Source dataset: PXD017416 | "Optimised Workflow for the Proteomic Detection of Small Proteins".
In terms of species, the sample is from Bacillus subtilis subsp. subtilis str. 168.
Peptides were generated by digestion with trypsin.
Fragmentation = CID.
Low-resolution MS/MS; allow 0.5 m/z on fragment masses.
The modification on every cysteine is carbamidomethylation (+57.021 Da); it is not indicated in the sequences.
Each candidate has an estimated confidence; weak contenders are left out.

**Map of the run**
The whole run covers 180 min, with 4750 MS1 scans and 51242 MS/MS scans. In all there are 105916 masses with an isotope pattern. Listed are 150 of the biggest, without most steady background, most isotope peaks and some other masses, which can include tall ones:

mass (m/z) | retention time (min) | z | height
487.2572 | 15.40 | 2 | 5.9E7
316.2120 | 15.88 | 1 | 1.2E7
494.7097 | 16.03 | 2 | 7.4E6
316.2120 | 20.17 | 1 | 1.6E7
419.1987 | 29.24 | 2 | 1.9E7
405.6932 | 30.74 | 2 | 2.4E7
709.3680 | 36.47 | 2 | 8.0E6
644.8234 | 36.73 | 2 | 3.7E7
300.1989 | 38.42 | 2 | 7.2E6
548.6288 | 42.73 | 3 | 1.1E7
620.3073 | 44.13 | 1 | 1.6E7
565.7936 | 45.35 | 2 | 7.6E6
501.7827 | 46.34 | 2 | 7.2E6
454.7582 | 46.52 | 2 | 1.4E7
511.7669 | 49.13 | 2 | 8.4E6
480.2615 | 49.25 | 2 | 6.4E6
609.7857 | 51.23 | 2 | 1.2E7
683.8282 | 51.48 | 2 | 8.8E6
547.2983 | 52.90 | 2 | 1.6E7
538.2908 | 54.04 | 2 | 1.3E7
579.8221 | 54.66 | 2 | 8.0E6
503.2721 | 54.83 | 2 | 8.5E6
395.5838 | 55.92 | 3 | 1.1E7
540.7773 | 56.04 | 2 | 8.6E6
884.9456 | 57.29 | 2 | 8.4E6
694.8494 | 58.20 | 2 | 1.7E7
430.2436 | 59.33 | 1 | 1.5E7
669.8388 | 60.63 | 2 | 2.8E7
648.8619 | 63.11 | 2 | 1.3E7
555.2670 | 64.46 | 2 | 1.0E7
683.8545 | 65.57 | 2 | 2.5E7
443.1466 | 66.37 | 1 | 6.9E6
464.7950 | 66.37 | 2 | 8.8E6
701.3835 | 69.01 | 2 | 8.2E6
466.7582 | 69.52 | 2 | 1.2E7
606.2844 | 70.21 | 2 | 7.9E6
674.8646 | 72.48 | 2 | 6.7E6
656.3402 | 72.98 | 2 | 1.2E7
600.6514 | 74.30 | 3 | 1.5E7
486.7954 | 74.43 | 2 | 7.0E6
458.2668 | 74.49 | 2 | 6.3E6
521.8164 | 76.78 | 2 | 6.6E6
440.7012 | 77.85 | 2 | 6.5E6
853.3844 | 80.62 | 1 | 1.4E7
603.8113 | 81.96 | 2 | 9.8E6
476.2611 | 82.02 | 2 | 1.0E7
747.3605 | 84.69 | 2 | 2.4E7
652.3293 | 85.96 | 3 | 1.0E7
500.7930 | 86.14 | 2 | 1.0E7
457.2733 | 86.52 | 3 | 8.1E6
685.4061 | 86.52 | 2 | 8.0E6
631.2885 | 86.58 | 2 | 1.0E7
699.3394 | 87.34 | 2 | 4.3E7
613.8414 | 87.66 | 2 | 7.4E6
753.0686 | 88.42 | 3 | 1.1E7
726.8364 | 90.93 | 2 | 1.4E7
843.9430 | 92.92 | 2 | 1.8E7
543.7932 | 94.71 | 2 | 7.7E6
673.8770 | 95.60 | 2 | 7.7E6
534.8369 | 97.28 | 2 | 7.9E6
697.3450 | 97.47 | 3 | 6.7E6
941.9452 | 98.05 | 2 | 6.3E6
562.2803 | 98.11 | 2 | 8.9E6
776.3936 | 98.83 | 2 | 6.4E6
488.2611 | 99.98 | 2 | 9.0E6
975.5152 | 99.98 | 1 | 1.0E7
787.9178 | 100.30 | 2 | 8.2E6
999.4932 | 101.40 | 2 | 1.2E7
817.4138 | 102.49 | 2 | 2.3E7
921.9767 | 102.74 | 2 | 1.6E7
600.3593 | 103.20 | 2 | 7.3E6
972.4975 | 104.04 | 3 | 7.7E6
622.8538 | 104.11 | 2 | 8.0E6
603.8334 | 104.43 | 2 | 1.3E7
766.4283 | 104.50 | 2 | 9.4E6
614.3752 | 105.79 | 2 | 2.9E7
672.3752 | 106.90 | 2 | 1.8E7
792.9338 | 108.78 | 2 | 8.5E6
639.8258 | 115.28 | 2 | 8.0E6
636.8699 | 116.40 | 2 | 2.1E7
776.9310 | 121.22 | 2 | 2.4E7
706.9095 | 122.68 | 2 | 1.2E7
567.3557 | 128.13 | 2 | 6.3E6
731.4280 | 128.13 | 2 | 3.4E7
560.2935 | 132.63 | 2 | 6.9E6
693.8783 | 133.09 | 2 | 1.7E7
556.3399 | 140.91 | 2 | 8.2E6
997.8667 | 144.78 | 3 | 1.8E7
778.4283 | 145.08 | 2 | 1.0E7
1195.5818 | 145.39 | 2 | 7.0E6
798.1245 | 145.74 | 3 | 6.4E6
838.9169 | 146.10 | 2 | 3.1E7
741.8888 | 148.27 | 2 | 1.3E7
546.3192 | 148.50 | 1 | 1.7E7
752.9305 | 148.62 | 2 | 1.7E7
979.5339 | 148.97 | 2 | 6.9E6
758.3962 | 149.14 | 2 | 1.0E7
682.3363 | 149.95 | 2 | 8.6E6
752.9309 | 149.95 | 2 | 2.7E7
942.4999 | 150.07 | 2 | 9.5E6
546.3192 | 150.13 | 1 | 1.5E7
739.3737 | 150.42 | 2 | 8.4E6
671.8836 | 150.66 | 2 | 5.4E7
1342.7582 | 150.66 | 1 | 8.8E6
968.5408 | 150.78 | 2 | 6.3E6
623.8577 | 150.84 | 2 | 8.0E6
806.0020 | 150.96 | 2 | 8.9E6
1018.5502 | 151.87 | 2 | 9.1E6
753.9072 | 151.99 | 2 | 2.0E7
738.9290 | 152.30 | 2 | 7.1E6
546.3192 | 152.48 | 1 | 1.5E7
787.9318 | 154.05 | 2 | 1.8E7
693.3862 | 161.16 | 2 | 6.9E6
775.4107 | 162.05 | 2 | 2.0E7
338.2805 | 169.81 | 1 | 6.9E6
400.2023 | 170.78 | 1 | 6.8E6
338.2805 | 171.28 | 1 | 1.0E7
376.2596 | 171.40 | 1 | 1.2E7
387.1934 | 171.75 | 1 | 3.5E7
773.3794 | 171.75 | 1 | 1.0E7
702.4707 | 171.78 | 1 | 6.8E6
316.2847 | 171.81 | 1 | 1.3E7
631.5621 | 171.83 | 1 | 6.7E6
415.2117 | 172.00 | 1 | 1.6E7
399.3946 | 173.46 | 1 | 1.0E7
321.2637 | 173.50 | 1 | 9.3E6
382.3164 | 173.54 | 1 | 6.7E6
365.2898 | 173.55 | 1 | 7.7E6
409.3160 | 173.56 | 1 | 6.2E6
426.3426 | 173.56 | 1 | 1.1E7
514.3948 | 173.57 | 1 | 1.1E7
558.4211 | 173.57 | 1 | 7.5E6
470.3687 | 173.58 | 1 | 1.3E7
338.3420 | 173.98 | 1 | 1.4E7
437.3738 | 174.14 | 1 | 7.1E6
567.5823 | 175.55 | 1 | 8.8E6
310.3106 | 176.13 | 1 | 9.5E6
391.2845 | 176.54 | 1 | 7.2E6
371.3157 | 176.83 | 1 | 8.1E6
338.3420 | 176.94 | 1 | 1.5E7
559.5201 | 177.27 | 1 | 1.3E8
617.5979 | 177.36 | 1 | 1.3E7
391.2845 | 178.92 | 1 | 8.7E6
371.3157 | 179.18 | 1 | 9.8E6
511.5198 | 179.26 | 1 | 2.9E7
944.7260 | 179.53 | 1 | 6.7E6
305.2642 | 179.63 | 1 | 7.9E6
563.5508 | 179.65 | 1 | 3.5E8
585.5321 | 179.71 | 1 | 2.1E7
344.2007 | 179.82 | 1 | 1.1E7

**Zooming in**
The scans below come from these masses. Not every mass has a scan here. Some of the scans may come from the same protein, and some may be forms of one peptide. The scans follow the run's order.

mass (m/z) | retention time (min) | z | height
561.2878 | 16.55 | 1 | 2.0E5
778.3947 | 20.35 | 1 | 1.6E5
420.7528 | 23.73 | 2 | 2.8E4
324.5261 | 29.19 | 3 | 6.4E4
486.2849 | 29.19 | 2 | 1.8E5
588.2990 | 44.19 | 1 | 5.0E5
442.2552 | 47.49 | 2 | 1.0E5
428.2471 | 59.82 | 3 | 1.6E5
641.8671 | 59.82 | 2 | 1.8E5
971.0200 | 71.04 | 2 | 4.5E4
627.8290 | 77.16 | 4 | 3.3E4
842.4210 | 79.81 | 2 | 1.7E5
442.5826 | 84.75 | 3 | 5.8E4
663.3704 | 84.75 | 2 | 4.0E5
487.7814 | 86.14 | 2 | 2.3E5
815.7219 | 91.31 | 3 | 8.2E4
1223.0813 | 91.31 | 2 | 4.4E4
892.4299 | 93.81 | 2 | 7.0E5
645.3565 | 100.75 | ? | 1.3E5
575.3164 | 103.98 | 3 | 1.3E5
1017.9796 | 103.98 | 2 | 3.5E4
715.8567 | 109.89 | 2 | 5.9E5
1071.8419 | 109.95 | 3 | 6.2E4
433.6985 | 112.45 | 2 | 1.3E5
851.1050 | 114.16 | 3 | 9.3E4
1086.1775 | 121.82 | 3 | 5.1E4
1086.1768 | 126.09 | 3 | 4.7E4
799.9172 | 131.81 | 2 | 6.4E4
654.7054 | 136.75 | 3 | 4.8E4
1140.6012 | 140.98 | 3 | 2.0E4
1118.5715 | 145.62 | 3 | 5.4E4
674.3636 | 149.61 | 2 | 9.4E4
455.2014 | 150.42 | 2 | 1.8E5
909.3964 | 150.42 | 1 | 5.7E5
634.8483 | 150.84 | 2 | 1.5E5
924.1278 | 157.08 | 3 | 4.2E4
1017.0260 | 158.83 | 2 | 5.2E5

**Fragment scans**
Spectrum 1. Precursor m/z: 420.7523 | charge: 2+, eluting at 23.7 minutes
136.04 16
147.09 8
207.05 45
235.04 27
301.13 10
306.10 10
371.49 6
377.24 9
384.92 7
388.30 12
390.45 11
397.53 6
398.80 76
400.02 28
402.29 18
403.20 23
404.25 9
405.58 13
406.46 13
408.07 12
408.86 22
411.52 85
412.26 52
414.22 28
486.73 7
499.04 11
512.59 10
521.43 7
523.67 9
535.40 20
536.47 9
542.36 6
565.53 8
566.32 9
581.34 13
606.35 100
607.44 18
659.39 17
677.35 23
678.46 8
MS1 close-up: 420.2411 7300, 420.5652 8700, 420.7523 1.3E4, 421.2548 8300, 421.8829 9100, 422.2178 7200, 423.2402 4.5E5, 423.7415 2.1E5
Candidate: YAAFLKK
Chance of being right: 99%
Protein: D-alanine--D-alanine ligase (ddl, P96612)
Assigned peaks:
606.35  y5
411.52  prec-H2O++
207.05  a2
235.04  b2
677.35  y6
535.40  y4
607.44  y5 iso1
388.30  y3
306.10  b3
536.47  y4 iso1
566.32  b5
147.09  y1
678.46  y6 iso1

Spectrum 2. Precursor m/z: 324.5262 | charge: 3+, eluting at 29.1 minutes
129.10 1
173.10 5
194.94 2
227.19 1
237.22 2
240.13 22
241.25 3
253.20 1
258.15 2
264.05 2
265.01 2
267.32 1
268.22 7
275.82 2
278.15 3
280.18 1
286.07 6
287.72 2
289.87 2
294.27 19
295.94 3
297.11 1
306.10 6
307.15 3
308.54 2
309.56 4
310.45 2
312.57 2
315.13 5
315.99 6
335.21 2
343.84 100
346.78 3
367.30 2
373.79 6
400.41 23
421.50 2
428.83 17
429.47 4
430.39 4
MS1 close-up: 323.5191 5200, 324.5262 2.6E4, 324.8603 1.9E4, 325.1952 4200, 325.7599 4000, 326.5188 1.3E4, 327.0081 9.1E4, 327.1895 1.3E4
Candidate: ERVNVNLK
Chance of being right: 90%
Protein: Type II restriction enzyme BsuRI (hsdRR, P06529)
Assigned peaks:
343.84  y6++
294.27  y5++
286.07  b2

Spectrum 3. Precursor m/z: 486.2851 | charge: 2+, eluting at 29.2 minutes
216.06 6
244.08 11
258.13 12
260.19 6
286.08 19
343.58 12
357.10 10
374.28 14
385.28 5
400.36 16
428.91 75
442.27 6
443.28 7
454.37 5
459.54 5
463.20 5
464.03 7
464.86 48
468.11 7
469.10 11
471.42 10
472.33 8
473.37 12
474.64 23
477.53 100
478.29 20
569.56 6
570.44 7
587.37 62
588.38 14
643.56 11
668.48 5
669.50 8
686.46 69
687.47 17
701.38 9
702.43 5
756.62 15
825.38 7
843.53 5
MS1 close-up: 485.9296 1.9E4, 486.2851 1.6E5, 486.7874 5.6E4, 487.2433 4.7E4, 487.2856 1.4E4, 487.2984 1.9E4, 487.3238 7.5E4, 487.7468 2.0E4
Candidate: ERVNVNLK
Chance of being right: 98%
Protein: Type II restriction enzyme BsuRI (hsdRR, P06529)
Assigned peaks:
477.53  prec-H2O++
686.46  y6
587.37  y5
286.08  b2
687.47  y6 iso1
374.28  y3
588.38  y5 iso1
473.37  y4
258.13  a2
669.50  y6-NH3
260.19  y2
668.48  y6-H2O
385.28  b3

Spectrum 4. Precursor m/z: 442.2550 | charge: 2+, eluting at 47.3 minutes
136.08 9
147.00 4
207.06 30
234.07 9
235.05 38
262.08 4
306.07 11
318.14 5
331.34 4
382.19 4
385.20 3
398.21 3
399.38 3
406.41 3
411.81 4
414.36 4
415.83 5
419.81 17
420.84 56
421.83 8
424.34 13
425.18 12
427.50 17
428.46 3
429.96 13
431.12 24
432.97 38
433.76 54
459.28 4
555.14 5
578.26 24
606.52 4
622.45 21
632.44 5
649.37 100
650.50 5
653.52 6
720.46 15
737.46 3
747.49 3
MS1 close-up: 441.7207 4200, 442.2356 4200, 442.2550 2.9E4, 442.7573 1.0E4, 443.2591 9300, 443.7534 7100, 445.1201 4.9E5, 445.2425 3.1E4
Relative to scan 1, this peptide measures about 43.01 Da heavier. The peaks in common include that scan's b2, b3 and y1. Shifted by that mass: that scan's y3 to 431.12, y4 to 578.26, y5 to 649.37, y6 to 720.46.
Candidate: YAAFLK(carb)K
Chance of being right: 90%
Protein: D-alanine--D-alanine ligase (ddl, P96612)
Assigned peaks:
649.37  y5
432.97  prec-H2O++
235.05  b2
207.06  a2
431.12  y3
578.26  y4
720.46  y6
306.07  b3
650.50  y5 iso1
318.14  y2
147.00  y1
737.46  b6

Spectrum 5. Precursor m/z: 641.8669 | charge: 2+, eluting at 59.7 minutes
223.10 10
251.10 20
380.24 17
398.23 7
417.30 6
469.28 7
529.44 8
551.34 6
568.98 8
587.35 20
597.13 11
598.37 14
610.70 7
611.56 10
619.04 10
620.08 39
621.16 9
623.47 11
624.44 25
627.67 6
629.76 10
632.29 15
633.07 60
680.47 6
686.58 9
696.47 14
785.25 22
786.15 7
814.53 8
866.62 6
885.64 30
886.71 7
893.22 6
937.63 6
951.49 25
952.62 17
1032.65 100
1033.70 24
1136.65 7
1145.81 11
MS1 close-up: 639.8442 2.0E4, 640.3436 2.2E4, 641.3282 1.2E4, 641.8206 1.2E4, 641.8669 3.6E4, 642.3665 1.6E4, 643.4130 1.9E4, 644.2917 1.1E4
Candidate: HLFAQVGLAQAK
Chance of being right: 99%
Protein: D-alanine--D-alanine ligase (ddl, P96612)
Assigned peaks:
1032.65  y10
633.07  prec-H2O++
885.64  y9
1033.70  y10 iso1
587.35  y6
251.10  b2
380.24  b3-H2O
696.47  b6
1145.81  y11
597.13  b5
223.10  a2
686.58  y7
814.53  y8
568.98  b11++
886.71  y9 iso1
469.28  b4
1136.65  b11
398.23  b3
417.30  y4
866.62  b8
937.63  b9

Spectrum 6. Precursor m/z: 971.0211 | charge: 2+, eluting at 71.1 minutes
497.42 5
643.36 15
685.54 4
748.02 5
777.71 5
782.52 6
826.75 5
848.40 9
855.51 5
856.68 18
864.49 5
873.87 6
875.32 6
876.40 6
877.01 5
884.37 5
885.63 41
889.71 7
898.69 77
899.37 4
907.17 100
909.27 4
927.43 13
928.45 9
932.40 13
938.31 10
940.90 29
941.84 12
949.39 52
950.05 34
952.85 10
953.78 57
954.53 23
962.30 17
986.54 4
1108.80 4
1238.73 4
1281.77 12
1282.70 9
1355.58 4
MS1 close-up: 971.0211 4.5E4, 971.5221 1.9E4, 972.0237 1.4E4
Candidate: (carb)-GEWVRGARLTEPVSNVK
Chance of being right: 35%
Protein: D-alanine--D-alanine ligase (ddl, P96612), if the peptide is right
Assigned peaks:
856.68  y15++
962.30  prec-H2O++
643.36  y6
927.43  a8
1281.77  b11-NH3
938.31  b8-NH3
1282.70  b11-NH3 iso1
848.40  b15++
855.51  y8-H2O
748.02  b13++
986.54  y9

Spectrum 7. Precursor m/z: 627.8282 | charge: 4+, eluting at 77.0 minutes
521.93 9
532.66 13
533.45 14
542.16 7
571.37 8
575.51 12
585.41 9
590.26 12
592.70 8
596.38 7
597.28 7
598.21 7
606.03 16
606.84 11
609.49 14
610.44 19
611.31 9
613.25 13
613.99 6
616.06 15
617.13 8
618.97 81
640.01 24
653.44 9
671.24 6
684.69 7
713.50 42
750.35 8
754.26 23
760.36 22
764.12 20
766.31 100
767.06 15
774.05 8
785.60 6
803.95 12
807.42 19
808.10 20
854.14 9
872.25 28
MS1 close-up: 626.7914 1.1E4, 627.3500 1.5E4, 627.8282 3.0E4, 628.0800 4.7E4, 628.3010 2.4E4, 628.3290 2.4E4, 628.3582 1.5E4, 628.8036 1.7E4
Candidate: VLNRLGIESTFVDTSSREEVEK
Chance of being right: 90%
Protein: Cystathionine gamma-lyase (mccB, O05394)
Assigned peaks:
766.31  y20+++ or b7
713.50  y12++
872.25  y15++
640.01  y11++
764.12  y13++
807.42  y14++
616.06  b11++
653.44  b6
596.38  b5

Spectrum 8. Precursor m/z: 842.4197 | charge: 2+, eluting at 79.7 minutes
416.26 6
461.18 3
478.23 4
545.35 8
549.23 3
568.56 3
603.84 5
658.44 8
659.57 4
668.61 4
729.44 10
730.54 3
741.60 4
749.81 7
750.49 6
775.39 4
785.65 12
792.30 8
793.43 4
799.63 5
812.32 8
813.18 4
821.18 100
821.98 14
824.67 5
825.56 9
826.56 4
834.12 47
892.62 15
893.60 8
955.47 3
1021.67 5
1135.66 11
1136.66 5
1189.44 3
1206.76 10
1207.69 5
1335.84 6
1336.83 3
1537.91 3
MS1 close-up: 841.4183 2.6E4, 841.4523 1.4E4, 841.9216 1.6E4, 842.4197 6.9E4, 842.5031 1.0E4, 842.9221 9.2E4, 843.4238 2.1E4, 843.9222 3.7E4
Candidate: (carb)-AAYEANEYAIERIK
Chance of being right: 85%
Protein: Molybdopterin synthase catalytic subunit (moaE, O31705)
Assigned peaks:
892.62  y7
785.65  y13++
1135.66  y9
1206.76  y10
729.44  y6
545.35  y4
658.44  y5
792.30  b7
893.60  y7 iso1
749.81  y12++
1335.84  y11
416.26  y3
1207.69  y10 iso1
1021.67  y8
1136.66  y9 iso1
603.84  y10++
668.61  y11++
478.23  b4
775.39  b7-NH3
659.57  y5 iso1
793.43  b7 iso1
461.18  b4-NH3
730.54  y6 iso1
955.47  b8
1537.91  b13
568.56  y9++
549.23  b5
1336.83  y11 iso1

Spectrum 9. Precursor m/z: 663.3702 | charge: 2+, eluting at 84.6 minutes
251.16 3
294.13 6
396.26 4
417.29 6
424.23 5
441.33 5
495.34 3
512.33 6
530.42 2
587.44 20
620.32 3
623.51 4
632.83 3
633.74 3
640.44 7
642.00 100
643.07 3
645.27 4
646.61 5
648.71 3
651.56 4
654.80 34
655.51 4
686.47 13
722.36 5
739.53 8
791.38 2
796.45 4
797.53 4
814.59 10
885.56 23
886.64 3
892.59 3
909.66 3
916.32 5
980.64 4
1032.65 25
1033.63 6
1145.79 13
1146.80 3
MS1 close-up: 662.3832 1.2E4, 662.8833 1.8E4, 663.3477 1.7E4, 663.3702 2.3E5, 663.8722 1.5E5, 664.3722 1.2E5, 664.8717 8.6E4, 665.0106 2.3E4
Against scan 5, this peptide measures about 43.01 Da heavier. Shared peaks include scan 5's y4, y6, y7, y8, y9, y10 and y11. Moved by the same mass: that scan's b3 to 441.33, b4 to 512.33, b5 to 640.44, b6 to 739.53, b8 to 909.66.
Candidate: (carb)-HLFAQVGLAQAK
Chance of being right: 85%
Protein: D-alanine--D-alanine ligase (ddl, P96612)
Assigned peaks:
654.80  prec-H2O++
1032.65  y10
885.56  y9
587.44  y6
1145.79  y11
686.47  y7
814.59  y8
739.53  b6
640.44  b5
512.33  b4
417.29  y4
1033.63  y10 iso1
722.36  b6-NH3
441.33  b3
623.51  b5-NH3
980.64  b9
797.53  y8-NH3
796.45  b7
495.34  b4-NH3
886.64  y9 iso1
909.66  b8
1146.80  y11 iso1
892.59  b8-NH3
530.42  y5

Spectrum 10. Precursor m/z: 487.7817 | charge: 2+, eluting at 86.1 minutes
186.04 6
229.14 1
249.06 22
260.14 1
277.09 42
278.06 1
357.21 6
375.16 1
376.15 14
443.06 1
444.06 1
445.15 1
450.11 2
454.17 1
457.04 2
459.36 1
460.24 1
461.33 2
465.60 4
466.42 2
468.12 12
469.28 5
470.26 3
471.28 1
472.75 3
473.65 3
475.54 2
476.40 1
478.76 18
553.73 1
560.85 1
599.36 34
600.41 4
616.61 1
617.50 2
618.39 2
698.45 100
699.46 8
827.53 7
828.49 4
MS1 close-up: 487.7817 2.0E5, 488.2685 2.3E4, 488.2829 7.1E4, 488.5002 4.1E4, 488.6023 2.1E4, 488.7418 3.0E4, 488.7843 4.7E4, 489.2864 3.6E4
Candidate: FEVLEPLK
Chance of being right: 99%
Protein: Agmatinase (speB, P70999)
Assigned peaks:
698.45  y6
277.09  b2
599.36  y5
249.06  a2
478.76  prec-H2O++
376.15  b3
699.46  y6 iso1
827.53  y7
357.21  y3
828.49  b7
461.33  a4

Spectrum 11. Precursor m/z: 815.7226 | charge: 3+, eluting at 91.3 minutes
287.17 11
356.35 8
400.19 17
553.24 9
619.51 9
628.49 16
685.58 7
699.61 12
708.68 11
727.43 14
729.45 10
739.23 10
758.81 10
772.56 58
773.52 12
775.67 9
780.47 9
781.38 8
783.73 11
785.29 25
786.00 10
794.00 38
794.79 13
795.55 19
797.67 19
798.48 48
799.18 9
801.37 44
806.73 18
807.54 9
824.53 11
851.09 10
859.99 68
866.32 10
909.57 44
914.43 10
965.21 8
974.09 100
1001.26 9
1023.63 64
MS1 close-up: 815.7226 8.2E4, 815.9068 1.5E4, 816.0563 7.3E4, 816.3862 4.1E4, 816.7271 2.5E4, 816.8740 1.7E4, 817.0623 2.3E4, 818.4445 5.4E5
Candidate: (carb)-GADLVEVAPVYDHSEQTANTASK
Chance of being right: 40%
Protein: Agmatinase (speB, P70999), if the peptide is right
Assigned peaks:
974.09  y18++
859.99  y16++
1023.63  y19++
798.48  b8
909.57  y17++
400.19  b4
727.43  b7
824.53  y15++
287.17  b3
758.81  y21+++
851.09  y16-H2O++
780.47  b8-H2O
965.21  y18-H2O++

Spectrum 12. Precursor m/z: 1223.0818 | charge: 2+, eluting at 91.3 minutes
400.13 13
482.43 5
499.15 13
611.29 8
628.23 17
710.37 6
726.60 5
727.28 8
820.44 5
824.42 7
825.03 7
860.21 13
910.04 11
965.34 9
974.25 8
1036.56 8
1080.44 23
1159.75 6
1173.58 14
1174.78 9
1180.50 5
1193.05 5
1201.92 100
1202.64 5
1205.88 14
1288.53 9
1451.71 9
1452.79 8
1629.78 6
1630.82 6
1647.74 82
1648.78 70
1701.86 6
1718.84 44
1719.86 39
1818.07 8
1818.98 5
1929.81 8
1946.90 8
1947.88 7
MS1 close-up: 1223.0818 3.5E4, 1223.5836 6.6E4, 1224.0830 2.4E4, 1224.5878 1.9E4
Candidate: (carb)-GADLVEVAPVYDHSEQTANTASK
Chance of being right: 85%
Protein: Agmatinase (speB, P70999)
Assigned peaks:
1647.74  y15
1648.78  y15 iso1
1718.84  y16
1719.86  y16 iso1
1080.44  y20++
628.23  b6
1173.58  y11
499.15  b5
860.21  y16++
400.13  b4
1288.53  y12
1451.71  y13
965.34  y18-H2O++ or y18-NH3++
727.28  b7
611.29  b6-NH3
1946.90  y18
974.25  y18++
1818.07  y17
1929.81  y18-NH3
1036.56  y10
1452.79  y13 iso1
824.42  y15++
1947.88  y18 iso1
710.37  b7-NH3
1629.78  y15-H2O
1701.86  y16-NH3
1818.98  y17 iso1
820.44  y8
726.60  y13++

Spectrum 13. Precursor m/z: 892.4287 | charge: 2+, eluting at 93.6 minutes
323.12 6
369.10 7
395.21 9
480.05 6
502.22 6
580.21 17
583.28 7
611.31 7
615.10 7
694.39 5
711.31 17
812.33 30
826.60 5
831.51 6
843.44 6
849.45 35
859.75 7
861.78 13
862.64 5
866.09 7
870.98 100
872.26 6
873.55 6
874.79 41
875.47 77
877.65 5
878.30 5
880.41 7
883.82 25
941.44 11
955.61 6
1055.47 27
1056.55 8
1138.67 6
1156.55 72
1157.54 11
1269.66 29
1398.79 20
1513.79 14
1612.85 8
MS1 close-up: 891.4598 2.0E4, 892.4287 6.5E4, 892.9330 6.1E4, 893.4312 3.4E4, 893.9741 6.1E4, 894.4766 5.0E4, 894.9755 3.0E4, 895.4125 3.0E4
Candidate: (carb)-KVDEITNETMGQFTK
Chance of being right: 85%
Protein: Nucleoid-associated protein YaaK (yaaK, P24281)
Assigned peaks:
1156.55  y10
812.33  y7
1269.66  y11
1055.47  y9
1398.79  y12
711.31  y6
580.21  y5
1513.79  y13
941.44  y8
1157.54  y10 iso1
395.21  y3
1612.85  y14
369.10  b3-NH3
611.31  b5-NH3
1138.67  y10-H2O
843.44  b7
694.39  y6-NH3

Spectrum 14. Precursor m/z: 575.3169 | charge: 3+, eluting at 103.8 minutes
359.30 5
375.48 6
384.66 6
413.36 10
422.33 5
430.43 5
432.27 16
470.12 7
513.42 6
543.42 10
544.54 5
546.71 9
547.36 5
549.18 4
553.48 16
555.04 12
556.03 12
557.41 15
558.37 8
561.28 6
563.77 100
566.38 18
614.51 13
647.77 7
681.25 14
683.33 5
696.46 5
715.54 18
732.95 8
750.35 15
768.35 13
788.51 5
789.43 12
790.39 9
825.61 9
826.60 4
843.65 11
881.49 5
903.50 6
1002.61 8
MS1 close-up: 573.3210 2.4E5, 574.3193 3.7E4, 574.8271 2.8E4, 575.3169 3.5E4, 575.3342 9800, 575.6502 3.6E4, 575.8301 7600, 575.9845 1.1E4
Candidate: (carb)-SAEHNVSLQTALAVIK
Chance of being right: 75%
Protein: D-alanine--D-alanine ligase (ddl, P96612), if the peptide is right
Assigned peaks:
715.54  y7
432.27  b8-H2O++
750.35  b7-H2O
681.25  b6
614.51  y6
768.35  b7
556.03  b10++
789.43  b15++
843.65  y8
413.36  y4-NH3 or y8-H2O++
543.42  y5
825.61  y8-H2O
546.71  b10-H2O++
732.95  b14++
647.77  b12++
513.42  y10-H2O++
359.30  y3
430.43  y4
788.51  y15-H2O++
881.49  b8
683.33  b13++
422.33  y8++
826.60  y8-H2O iso1

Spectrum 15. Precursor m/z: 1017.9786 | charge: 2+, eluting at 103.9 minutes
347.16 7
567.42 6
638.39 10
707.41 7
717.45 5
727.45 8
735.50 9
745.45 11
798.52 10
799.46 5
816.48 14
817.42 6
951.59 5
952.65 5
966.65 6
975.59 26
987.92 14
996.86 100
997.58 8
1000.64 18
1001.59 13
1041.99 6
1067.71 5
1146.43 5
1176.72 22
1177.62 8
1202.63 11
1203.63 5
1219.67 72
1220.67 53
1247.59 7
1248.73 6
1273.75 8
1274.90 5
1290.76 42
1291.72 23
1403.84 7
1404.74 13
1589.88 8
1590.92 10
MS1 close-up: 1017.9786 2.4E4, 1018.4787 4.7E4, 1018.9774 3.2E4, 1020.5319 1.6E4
Candidate: CSVVGEIAPK(carb)TDFYDYK
Chance of being right: 40%
Protein: D-alanine--D-alanine ligase (ddl, P96612), if the peptide is right
Assigned peaks:
1219.67  y9
1220.67  y9 iso1
1290.76  y10
1291.72  y10 iso1
816.48  b8
745.45  b7
1202.63  y9-NH3
798.52  b8-H2O
1590.92  y13 iso1
735.50  y5
1589.88  y13
727.45  b7-H2O
1273.75  y10-NH3
347.16  b3
1403.84  y11
817.42  b8 iso1
1203.63  y9-NH3 iso1
1274.90  y10-NH3 iso1
951.59  y7
1067.71  b10-NH3

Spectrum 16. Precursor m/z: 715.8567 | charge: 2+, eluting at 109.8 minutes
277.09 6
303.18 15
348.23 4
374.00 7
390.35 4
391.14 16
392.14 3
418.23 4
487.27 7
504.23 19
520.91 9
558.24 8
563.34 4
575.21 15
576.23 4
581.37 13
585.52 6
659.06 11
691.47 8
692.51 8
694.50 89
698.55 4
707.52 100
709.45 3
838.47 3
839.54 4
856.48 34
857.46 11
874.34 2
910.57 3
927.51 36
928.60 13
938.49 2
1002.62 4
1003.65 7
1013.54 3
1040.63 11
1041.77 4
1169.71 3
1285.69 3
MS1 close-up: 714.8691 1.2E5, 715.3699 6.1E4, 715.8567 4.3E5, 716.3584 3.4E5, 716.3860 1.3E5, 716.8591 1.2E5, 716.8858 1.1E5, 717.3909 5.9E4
Candidate: (carb)-AFELAFQYDRK
Chance of being right: 90%
Protein: D-alanine--D-alanine ligase (ddl, P96612)
Assigned peaks:
927.51  y7
856.48  y6
504.23  b4
391.14  b3
303.18  y2
575.21  b5
581.37  y4
928.60  y7 iso1
659.06  y10++
857.46  y6 iso1
1040.63  y8
520.91  y8++
558.24  b5-NH3
691.47  y5-H2O
487.27  b4-NH3
585.52  y9++
1041.77  y8 iso1
576.23  b5 iso1
839.54  y6-NH3
418.23  y3
563.34  y4-H2O
1169.71  y9
709.45  y5
838.47  y6-H2O
1013.54  b8
910.57  y7-NH3
392.14  b3 iso1

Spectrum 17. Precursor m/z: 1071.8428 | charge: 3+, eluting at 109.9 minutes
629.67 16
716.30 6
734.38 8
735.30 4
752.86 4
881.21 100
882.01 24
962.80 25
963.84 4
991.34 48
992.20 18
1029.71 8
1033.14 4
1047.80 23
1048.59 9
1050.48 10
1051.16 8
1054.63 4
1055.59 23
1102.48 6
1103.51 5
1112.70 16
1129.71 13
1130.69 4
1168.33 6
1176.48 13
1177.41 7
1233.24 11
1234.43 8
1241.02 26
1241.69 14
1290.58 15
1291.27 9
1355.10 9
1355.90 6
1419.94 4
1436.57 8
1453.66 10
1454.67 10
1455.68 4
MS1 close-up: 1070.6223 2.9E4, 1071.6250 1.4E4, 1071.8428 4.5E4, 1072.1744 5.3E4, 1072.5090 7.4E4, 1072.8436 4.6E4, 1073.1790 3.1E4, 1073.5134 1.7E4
Candidate: ESCEEVEQELGYPCFVKPANLGSSVGISK
Chance of being right: 90%
Protein: D-alanine--D-alanine ligase (ddl, P96612)
Assigned peaks:
881.21  y17++
991.34  b8 or y19++
1241.02  y23++ or b21++
962.80  y18++
1047.80  y20++
629.67  y13++
1290.58  b11
1129.71  y12
1176.48  y22++
1453.66  b12
1454.67  b12 iso1
1355.10  y25++
1436.57  b12-NH3
1102.48  b9-H2O
752.86  y15++
1130.69  y12 iso1

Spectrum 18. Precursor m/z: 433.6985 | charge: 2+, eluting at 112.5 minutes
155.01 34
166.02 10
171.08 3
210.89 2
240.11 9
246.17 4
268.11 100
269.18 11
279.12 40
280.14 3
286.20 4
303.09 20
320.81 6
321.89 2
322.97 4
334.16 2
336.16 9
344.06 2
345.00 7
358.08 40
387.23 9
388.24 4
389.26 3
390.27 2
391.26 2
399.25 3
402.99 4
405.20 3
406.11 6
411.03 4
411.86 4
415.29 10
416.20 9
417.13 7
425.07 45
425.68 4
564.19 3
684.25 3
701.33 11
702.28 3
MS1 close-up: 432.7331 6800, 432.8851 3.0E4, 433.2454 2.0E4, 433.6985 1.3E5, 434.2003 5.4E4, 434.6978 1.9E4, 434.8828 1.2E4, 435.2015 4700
Candidate: GMNMPGLF
Chance of being right: 70%
Protein: Nucleoid-associated protein YaaK (yaaK, P24281), if the peptide is right
Assigned peaks:
425.07  prec-H2O++
279.12  y2
303.09  b3
701.33  b7
166.02  y1
336.16  y3
406.11  a4
286.20  b3-NH3
684.25  b7-NH3
171.08  b2-H2O
564.19  y5
702.28  b7 iso1

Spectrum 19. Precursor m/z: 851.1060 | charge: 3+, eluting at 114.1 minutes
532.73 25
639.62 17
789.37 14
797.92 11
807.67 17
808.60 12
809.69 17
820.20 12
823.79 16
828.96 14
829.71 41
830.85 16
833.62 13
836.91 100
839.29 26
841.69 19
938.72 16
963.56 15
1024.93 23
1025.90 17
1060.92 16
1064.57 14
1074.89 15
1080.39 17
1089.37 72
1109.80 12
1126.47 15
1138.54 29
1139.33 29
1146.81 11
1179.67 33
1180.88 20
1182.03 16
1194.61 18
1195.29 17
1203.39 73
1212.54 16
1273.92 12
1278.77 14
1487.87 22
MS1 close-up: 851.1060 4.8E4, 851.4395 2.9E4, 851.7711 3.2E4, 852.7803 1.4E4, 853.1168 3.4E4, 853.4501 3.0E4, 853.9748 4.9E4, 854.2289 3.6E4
Candidate: (carb)-VLNRLGIESTFVDTSSREEVEK
Chance of being right: 80%
Protein: Cystathionine gamma-lyase (mccB, O05394), if the peptide is right
Assigned peaks:
1203.39  b21++
1089.37  b19++
829.71  b15-H2O++
1179.67  y10
1138.54  b20++
1024.93  b18++
1487.87  b13
807.67  y14++
639.62  b5
1080.39  b19-H2O++
809.69  b7
938.72  b8
963.56  y8
1278.77  y11
789.37  y6
1064.57  y9
1273.92  b11
1109.80  b10-NH3

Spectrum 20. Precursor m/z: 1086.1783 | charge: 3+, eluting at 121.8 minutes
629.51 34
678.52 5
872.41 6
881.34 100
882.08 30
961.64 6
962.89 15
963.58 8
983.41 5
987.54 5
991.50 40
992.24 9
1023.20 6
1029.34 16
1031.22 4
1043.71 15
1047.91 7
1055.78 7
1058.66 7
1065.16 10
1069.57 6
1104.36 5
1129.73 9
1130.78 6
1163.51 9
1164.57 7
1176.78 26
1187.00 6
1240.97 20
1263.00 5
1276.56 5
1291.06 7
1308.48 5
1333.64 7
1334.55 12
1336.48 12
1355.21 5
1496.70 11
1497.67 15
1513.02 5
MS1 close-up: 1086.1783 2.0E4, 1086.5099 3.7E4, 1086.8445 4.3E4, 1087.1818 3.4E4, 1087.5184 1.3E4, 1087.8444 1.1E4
Candidate: (carb)-ESCEEVEQELGYPCFVKPANLGSSVGISK
Chance of being right: 40%
Protein: D-alanine--D-alanine ligase (ddl, P96612), if the peptide is right
Assigned peaks:
881.34  y17++
991.50  y19++ or b16-H2O++
629.51  y13++
1240.97  y23++
962.89  y18++
1334.55  b23++
1496.70  b12
1129.73  y12
1163.51  b9
1333.64  b11
1164.57  b9 iso1
1047.91  y20++
961.64  y10
1130.78  y12 iso1
1276.56  b10

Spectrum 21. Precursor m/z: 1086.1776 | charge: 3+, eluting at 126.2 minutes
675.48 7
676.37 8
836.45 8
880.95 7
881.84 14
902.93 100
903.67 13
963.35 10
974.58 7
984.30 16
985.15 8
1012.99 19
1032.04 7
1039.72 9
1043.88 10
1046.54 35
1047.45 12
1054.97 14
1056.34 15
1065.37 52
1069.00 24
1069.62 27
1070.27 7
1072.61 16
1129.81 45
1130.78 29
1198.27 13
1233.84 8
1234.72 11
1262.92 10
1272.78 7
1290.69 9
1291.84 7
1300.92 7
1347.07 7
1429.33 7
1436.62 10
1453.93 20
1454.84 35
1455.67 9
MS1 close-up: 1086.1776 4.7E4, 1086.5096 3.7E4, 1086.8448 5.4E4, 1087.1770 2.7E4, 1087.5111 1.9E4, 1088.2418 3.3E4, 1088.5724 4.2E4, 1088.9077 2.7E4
Candidate: ESCEEVEQELGYPCFVK(carb)PANLGSSVGISK
Chance of being right: 35%
Protein: D-alanine--D-alanine ligase (ddl, P96612), if the peptide is right
Assigned peaks:
902.93  y17++
1129.81  y12
1130.78  y12 iso1
1069.00  y20++
1012.99  y19++
984.30  y18++
1436.62  b12-NH3
963.35  a8
1290.69  b22++ or b11
675.48  y19+++
1300.92  y13

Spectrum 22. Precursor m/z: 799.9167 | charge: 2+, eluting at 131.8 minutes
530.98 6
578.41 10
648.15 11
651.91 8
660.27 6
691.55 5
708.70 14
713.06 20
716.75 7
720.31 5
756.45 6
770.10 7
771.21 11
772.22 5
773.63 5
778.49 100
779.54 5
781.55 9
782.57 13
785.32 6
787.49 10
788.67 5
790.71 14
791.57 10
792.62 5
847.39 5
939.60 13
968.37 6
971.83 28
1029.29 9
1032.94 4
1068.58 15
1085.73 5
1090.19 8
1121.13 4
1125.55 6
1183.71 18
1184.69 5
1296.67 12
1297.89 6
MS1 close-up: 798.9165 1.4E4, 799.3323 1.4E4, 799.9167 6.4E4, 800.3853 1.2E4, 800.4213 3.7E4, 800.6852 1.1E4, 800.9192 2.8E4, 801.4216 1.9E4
Candidate: (carb)-MKLDEFTIGQVFK
Chance of being right: 85%
Protein: Uncharacterized protein YdeM (ydeM, P96670)
Assigned peaks:
713.06  y12++
1183.71  y10
1068.58  y9
790.71  prec-H2O++
939.60  y8
1296.67  y11
578.41  y5
660.27  b5
1184.69  y10 iso1
691.55  y6

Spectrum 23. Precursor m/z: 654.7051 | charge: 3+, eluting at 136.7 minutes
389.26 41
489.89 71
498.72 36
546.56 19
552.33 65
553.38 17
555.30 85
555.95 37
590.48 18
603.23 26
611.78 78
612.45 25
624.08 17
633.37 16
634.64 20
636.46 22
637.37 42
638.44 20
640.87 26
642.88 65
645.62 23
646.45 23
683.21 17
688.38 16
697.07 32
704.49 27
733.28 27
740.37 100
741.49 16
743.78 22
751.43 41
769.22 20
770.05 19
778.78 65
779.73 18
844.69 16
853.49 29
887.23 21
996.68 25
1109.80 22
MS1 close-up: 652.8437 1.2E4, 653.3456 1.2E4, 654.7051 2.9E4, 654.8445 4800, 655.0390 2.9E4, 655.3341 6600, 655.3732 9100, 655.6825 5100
Candidate: RNELGILTVLLSTYNQK
Chance of being right: 99%
Protein: Uncharacterized protein YdeM (ydeM, P96670)
Assigned peaks:
740.37  y6
555.30  b10++
611.78  b11++
489.89  b9-H2O++
552.33  y4
389.26  y3
498.72  b9++
697.07  y12++
853.49  y7
996.68  b9
646.45  b12-H2O++
1109.80  b10
546.56  b10-H2O++
553.38  y4 iso1
741.49  y6 iso1
844.69  b15++

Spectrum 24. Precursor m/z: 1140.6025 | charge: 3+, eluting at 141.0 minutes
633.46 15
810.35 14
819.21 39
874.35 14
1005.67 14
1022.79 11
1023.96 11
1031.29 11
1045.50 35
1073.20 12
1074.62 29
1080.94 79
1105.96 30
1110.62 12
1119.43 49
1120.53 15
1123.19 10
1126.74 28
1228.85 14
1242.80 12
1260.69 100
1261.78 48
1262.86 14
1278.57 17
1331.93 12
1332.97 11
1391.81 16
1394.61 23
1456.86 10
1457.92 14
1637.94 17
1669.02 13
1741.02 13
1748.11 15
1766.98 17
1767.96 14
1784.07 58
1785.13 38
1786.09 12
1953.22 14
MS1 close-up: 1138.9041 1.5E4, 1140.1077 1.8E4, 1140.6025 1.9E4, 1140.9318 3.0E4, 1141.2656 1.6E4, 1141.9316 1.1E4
Candidate: unknown

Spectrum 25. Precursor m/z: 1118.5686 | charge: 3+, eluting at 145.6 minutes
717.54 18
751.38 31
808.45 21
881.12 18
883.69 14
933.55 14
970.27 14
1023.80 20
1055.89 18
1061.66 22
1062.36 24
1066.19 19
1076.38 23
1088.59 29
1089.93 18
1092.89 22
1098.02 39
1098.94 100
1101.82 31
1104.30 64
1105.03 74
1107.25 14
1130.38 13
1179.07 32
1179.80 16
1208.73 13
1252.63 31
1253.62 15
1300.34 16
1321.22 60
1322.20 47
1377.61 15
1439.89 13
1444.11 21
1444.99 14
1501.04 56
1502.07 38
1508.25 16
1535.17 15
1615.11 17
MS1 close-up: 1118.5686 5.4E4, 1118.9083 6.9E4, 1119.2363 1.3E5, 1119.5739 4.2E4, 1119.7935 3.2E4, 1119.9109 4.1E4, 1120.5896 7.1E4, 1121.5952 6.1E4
Candidate: unidentified

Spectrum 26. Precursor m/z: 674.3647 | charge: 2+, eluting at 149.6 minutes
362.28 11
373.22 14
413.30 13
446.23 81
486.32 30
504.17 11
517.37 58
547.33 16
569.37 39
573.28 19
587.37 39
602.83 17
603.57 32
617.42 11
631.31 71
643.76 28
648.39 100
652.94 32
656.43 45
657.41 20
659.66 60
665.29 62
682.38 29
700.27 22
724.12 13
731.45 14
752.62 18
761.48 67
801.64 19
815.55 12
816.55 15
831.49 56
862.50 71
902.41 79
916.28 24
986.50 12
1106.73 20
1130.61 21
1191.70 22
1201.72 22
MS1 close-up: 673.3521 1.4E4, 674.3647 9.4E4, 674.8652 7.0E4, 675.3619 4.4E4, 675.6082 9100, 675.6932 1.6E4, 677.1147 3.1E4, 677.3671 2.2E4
Candidate: (carb)-ITDLTLMADIAK
Chance of being right: 90%
Protein: Cystathionine gamma-lyase (mccB, O05394)
Assigned peaks:
648.39  y6
446.23  y4
902.41  b8
862.50  y8
761.48  y7
665.29  prec-H2O++
517.37  y5
831.49  b7
587.37  b5
569.37  b5-H2O
486.32  b4
682.38  b6-H2O
1201.72  b11
1191.70  y11
1130.61  b10
373.22  b3

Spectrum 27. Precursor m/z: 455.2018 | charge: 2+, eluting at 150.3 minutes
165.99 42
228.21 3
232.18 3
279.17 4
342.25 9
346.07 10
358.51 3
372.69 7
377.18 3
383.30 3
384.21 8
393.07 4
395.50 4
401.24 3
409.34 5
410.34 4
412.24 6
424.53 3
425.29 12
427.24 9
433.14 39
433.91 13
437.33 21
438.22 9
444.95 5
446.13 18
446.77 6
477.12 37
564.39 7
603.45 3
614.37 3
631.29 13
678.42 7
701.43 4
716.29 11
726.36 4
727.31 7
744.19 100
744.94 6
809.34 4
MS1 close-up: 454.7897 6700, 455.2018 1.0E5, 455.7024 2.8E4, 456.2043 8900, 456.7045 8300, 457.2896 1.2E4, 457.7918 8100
Candidate: (carb)-GMNMPGLF
Chance of being right: 85%
Protein: Nucleoid-associated protein YaaK (yaaK, P24281)
Assigned peaks:
744.19  b7
165.99  y1
433.14  y4
477.12  b4
446.13  prec-H2O++
631.29  b6
716.29  a7
346.07  b3
727.31  b7-NH3
678.42  y6
564.39  y5
809.34  y7
279.17  y2
726.36  b7-H2O
232.18  b2

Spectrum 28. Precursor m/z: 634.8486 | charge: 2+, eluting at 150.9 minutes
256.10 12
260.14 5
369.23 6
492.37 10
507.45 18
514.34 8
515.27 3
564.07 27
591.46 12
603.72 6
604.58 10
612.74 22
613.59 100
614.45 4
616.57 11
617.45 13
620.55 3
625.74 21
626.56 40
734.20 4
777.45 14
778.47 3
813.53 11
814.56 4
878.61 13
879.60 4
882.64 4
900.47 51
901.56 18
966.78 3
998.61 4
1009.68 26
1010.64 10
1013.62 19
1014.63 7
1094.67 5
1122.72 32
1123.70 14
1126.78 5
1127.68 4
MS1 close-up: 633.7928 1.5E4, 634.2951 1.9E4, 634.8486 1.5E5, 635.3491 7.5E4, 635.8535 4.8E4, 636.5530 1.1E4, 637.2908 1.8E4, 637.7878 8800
Candidate: none found

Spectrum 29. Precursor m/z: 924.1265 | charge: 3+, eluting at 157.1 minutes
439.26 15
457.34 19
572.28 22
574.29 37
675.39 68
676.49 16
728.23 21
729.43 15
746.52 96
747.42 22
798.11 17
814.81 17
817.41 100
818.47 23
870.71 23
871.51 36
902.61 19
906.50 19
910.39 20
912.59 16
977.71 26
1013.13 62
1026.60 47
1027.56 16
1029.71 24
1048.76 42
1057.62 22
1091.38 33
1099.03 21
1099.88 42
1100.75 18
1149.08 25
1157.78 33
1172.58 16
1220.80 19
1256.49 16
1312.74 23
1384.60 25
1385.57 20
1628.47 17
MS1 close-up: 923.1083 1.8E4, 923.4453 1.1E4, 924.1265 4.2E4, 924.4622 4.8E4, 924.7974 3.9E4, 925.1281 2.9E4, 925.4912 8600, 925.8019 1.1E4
Candidate: EEVVDPEDIDMLQDLVLAATNEALK
Chance of being right: 99%
Protein: Nucleoid-associated protein YaaK (yaaK, P24281)
Assigned peaks:
817.41  y8
746.52  y7
675.39  y6
1013.13  b18++
1026.60  b9
1099.88  y20++
1048.76  b19++
574.29  y5
871.51  b15++
1157.78  y21++
977.71  b17++
1029.71  y10
818.47  y8 iso1
747.42  y7 iso1
572.28  b5
1099.03  b20++
457.34  b4
1220.80  b22++
814.81  b14++
1628.47  b14
1256.49  b23++ or y23++
1027.56  b9 iso1
676.49  y6 iso1
439.26  b4-H2O

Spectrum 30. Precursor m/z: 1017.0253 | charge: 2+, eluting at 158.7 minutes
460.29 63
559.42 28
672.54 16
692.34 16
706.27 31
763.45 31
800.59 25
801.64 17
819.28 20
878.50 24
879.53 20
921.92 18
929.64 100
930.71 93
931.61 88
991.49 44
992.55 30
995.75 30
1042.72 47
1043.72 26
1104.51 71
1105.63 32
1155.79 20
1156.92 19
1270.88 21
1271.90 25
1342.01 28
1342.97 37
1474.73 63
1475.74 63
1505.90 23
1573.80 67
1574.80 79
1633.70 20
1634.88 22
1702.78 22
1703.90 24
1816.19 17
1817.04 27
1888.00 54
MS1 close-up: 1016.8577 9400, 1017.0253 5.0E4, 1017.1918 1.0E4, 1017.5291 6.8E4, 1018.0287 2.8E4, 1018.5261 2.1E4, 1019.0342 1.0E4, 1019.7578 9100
Candidate: (carb)-EAGVEYADLIEQLVELAK
Chance of being right: 90%
Protein: D-alanine--D-alanine ligase (ddl, P96612)
Assigned peaks:
929.64  y8
1574.80  b14 iso1
1104.51  b10
1573.80  b14
1474.73  b13
460.29  y4
1475.74  b13 iso1
1042.72  y9
991.49  b9
1105.63  b10 iso1
763.45  b7
992.55  b9 iso1
1342.01  y12
559.42  y5
1043.72  y9 iso1
800.59  y7
878.50  b8
1703.90  b15 iso1
1702.78  b15
1270.88  y11
1155.79  y10
672.54  y6
692.34  b6

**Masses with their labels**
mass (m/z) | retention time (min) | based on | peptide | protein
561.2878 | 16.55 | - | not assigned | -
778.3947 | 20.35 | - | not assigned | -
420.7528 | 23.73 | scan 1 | YAAFLKK | ddl
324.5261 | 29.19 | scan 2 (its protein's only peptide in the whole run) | ERVNVNLK | hsdRR (rests on one peptide)
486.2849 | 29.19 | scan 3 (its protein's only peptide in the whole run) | ERVNVNLK | hsdRR (rests on one peptide)
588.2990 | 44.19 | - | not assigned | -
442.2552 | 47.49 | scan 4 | YAAFLK(carb)K | ddl
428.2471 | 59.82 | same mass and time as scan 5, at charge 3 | HLFAQVGLAQAK | ddl
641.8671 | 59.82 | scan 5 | HLFAQVGLAQAK | ddl
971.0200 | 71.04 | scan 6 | (carb)-GEWVRGARLTEPVSNVK (only a guess) | ddl, if the peptide is right
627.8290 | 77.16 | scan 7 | VLNRLGIESTFVDTSSREEVEK | mccB
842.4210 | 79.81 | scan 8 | (carb)-AAYEANEYAIERIK | moaE
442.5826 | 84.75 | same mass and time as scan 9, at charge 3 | (carb)-HLFAQVGLAQAK | ddl
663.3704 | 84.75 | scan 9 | (carb)-HLFAQVGLAQAK | ddl
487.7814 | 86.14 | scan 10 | FEVLEPLK | speB
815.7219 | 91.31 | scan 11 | (carb)-GADLVEVAPVYDHSEQTANTASK (only a guess) | speB, if the peptide is right
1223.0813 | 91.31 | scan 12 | (carb)-GADLVEVAPVYDHSEQTANTASK | speB
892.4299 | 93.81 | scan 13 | (carb)-KVDEITNETMGQFTK | yaaK
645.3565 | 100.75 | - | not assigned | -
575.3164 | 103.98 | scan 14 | (carb)-SAEHNVSLQTALAVIK (uncertain) | ddl, if the peptide is right
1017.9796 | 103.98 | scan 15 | CSVVGEIAPK(carb)TDFYDYK (only a guess) | ddl, if the peptide is right
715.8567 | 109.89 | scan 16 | (carb)-AFELAFQYDRK | ddl
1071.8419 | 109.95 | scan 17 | ESCEEVEQELGYPCFVKPANLGSSVGISK | ddl
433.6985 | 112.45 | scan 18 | GMNMPGLF (uncertain) | yaaK, if the peptide is right
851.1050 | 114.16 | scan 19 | (carb)-VLNRLGIESTFVDTSSREEVEK (uncertain) | mccB, if the peptide is right
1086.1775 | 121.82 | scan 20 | (carb)-ESCEEVEQELGYPCFVKPANLGSSVGISK (only a guess) | ddl, if the peptide is right
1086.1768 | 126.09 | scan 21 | ESCEEVEQELGYPCFVK(carb)PANLGSSVGISK (only a guess) | ddl, if the peptide is right
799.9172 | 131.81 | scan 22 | (carb)-MKLDEFTIGQVFK | ydeM
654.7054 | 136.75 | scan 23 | RNELGILTVLLSTYNQK | ydeM
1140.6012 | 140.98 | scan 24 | not assigned | -
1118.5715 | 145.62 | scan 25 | not assigned | -
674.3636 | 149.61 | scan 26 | (carb)-ITDLTLMADIAK | mccB
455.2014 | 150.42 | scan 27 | (carb)-GMNMPGLF | yaaK
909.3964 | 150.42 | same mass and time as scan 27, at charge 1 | (carb)-GMNMPGLF | yaaK
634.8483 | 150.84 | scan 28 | not assigned | -
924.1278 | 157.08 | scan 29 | EEVVDPEDIDMLQDLVLAATNEALK | yaaK
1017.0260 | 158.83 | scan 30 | (carb)-EAGVEYADLIEQLVELAK | ddl

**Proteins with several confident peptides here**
- Scans 1, 4, 5, 9, 16, 17 and 30: 5 peptides of D-alanine--D-alanine ligase (ddl, P96612). These scans cover residues 134-152, 160-188, 198-208 and 324-341 of its 354 residues. Scans 6, 14, 15, 20 and 21 may belong here too.
- Scans 7 and 26: 2 peptides of Cystathionine gamma-lyase (mccB, O05394). These scans cover residues 108-129 and 150-161 of its 379 residues. Scan 19 may belong here too.
- Scans 10 and 12: 2 peptides of Agmatinase (speB, P70999). These scans cover residues 193-200 and 257-279 of its 290 residues. Scan 11 may belong here too.
- Scans 13, 27 and 29: 3 peptides of Nucleoid-associated protein YaaK (yaaK, P24281). These scans cover residues 60-107 of its 107 residues. Scan 18 may belong here too.
- Scans 22 and 23: 2 peptides of Uncharacterized protein YdeM (ydeM, P96670). These scans cover residues 1-13 and 110-126 of its 141 residues.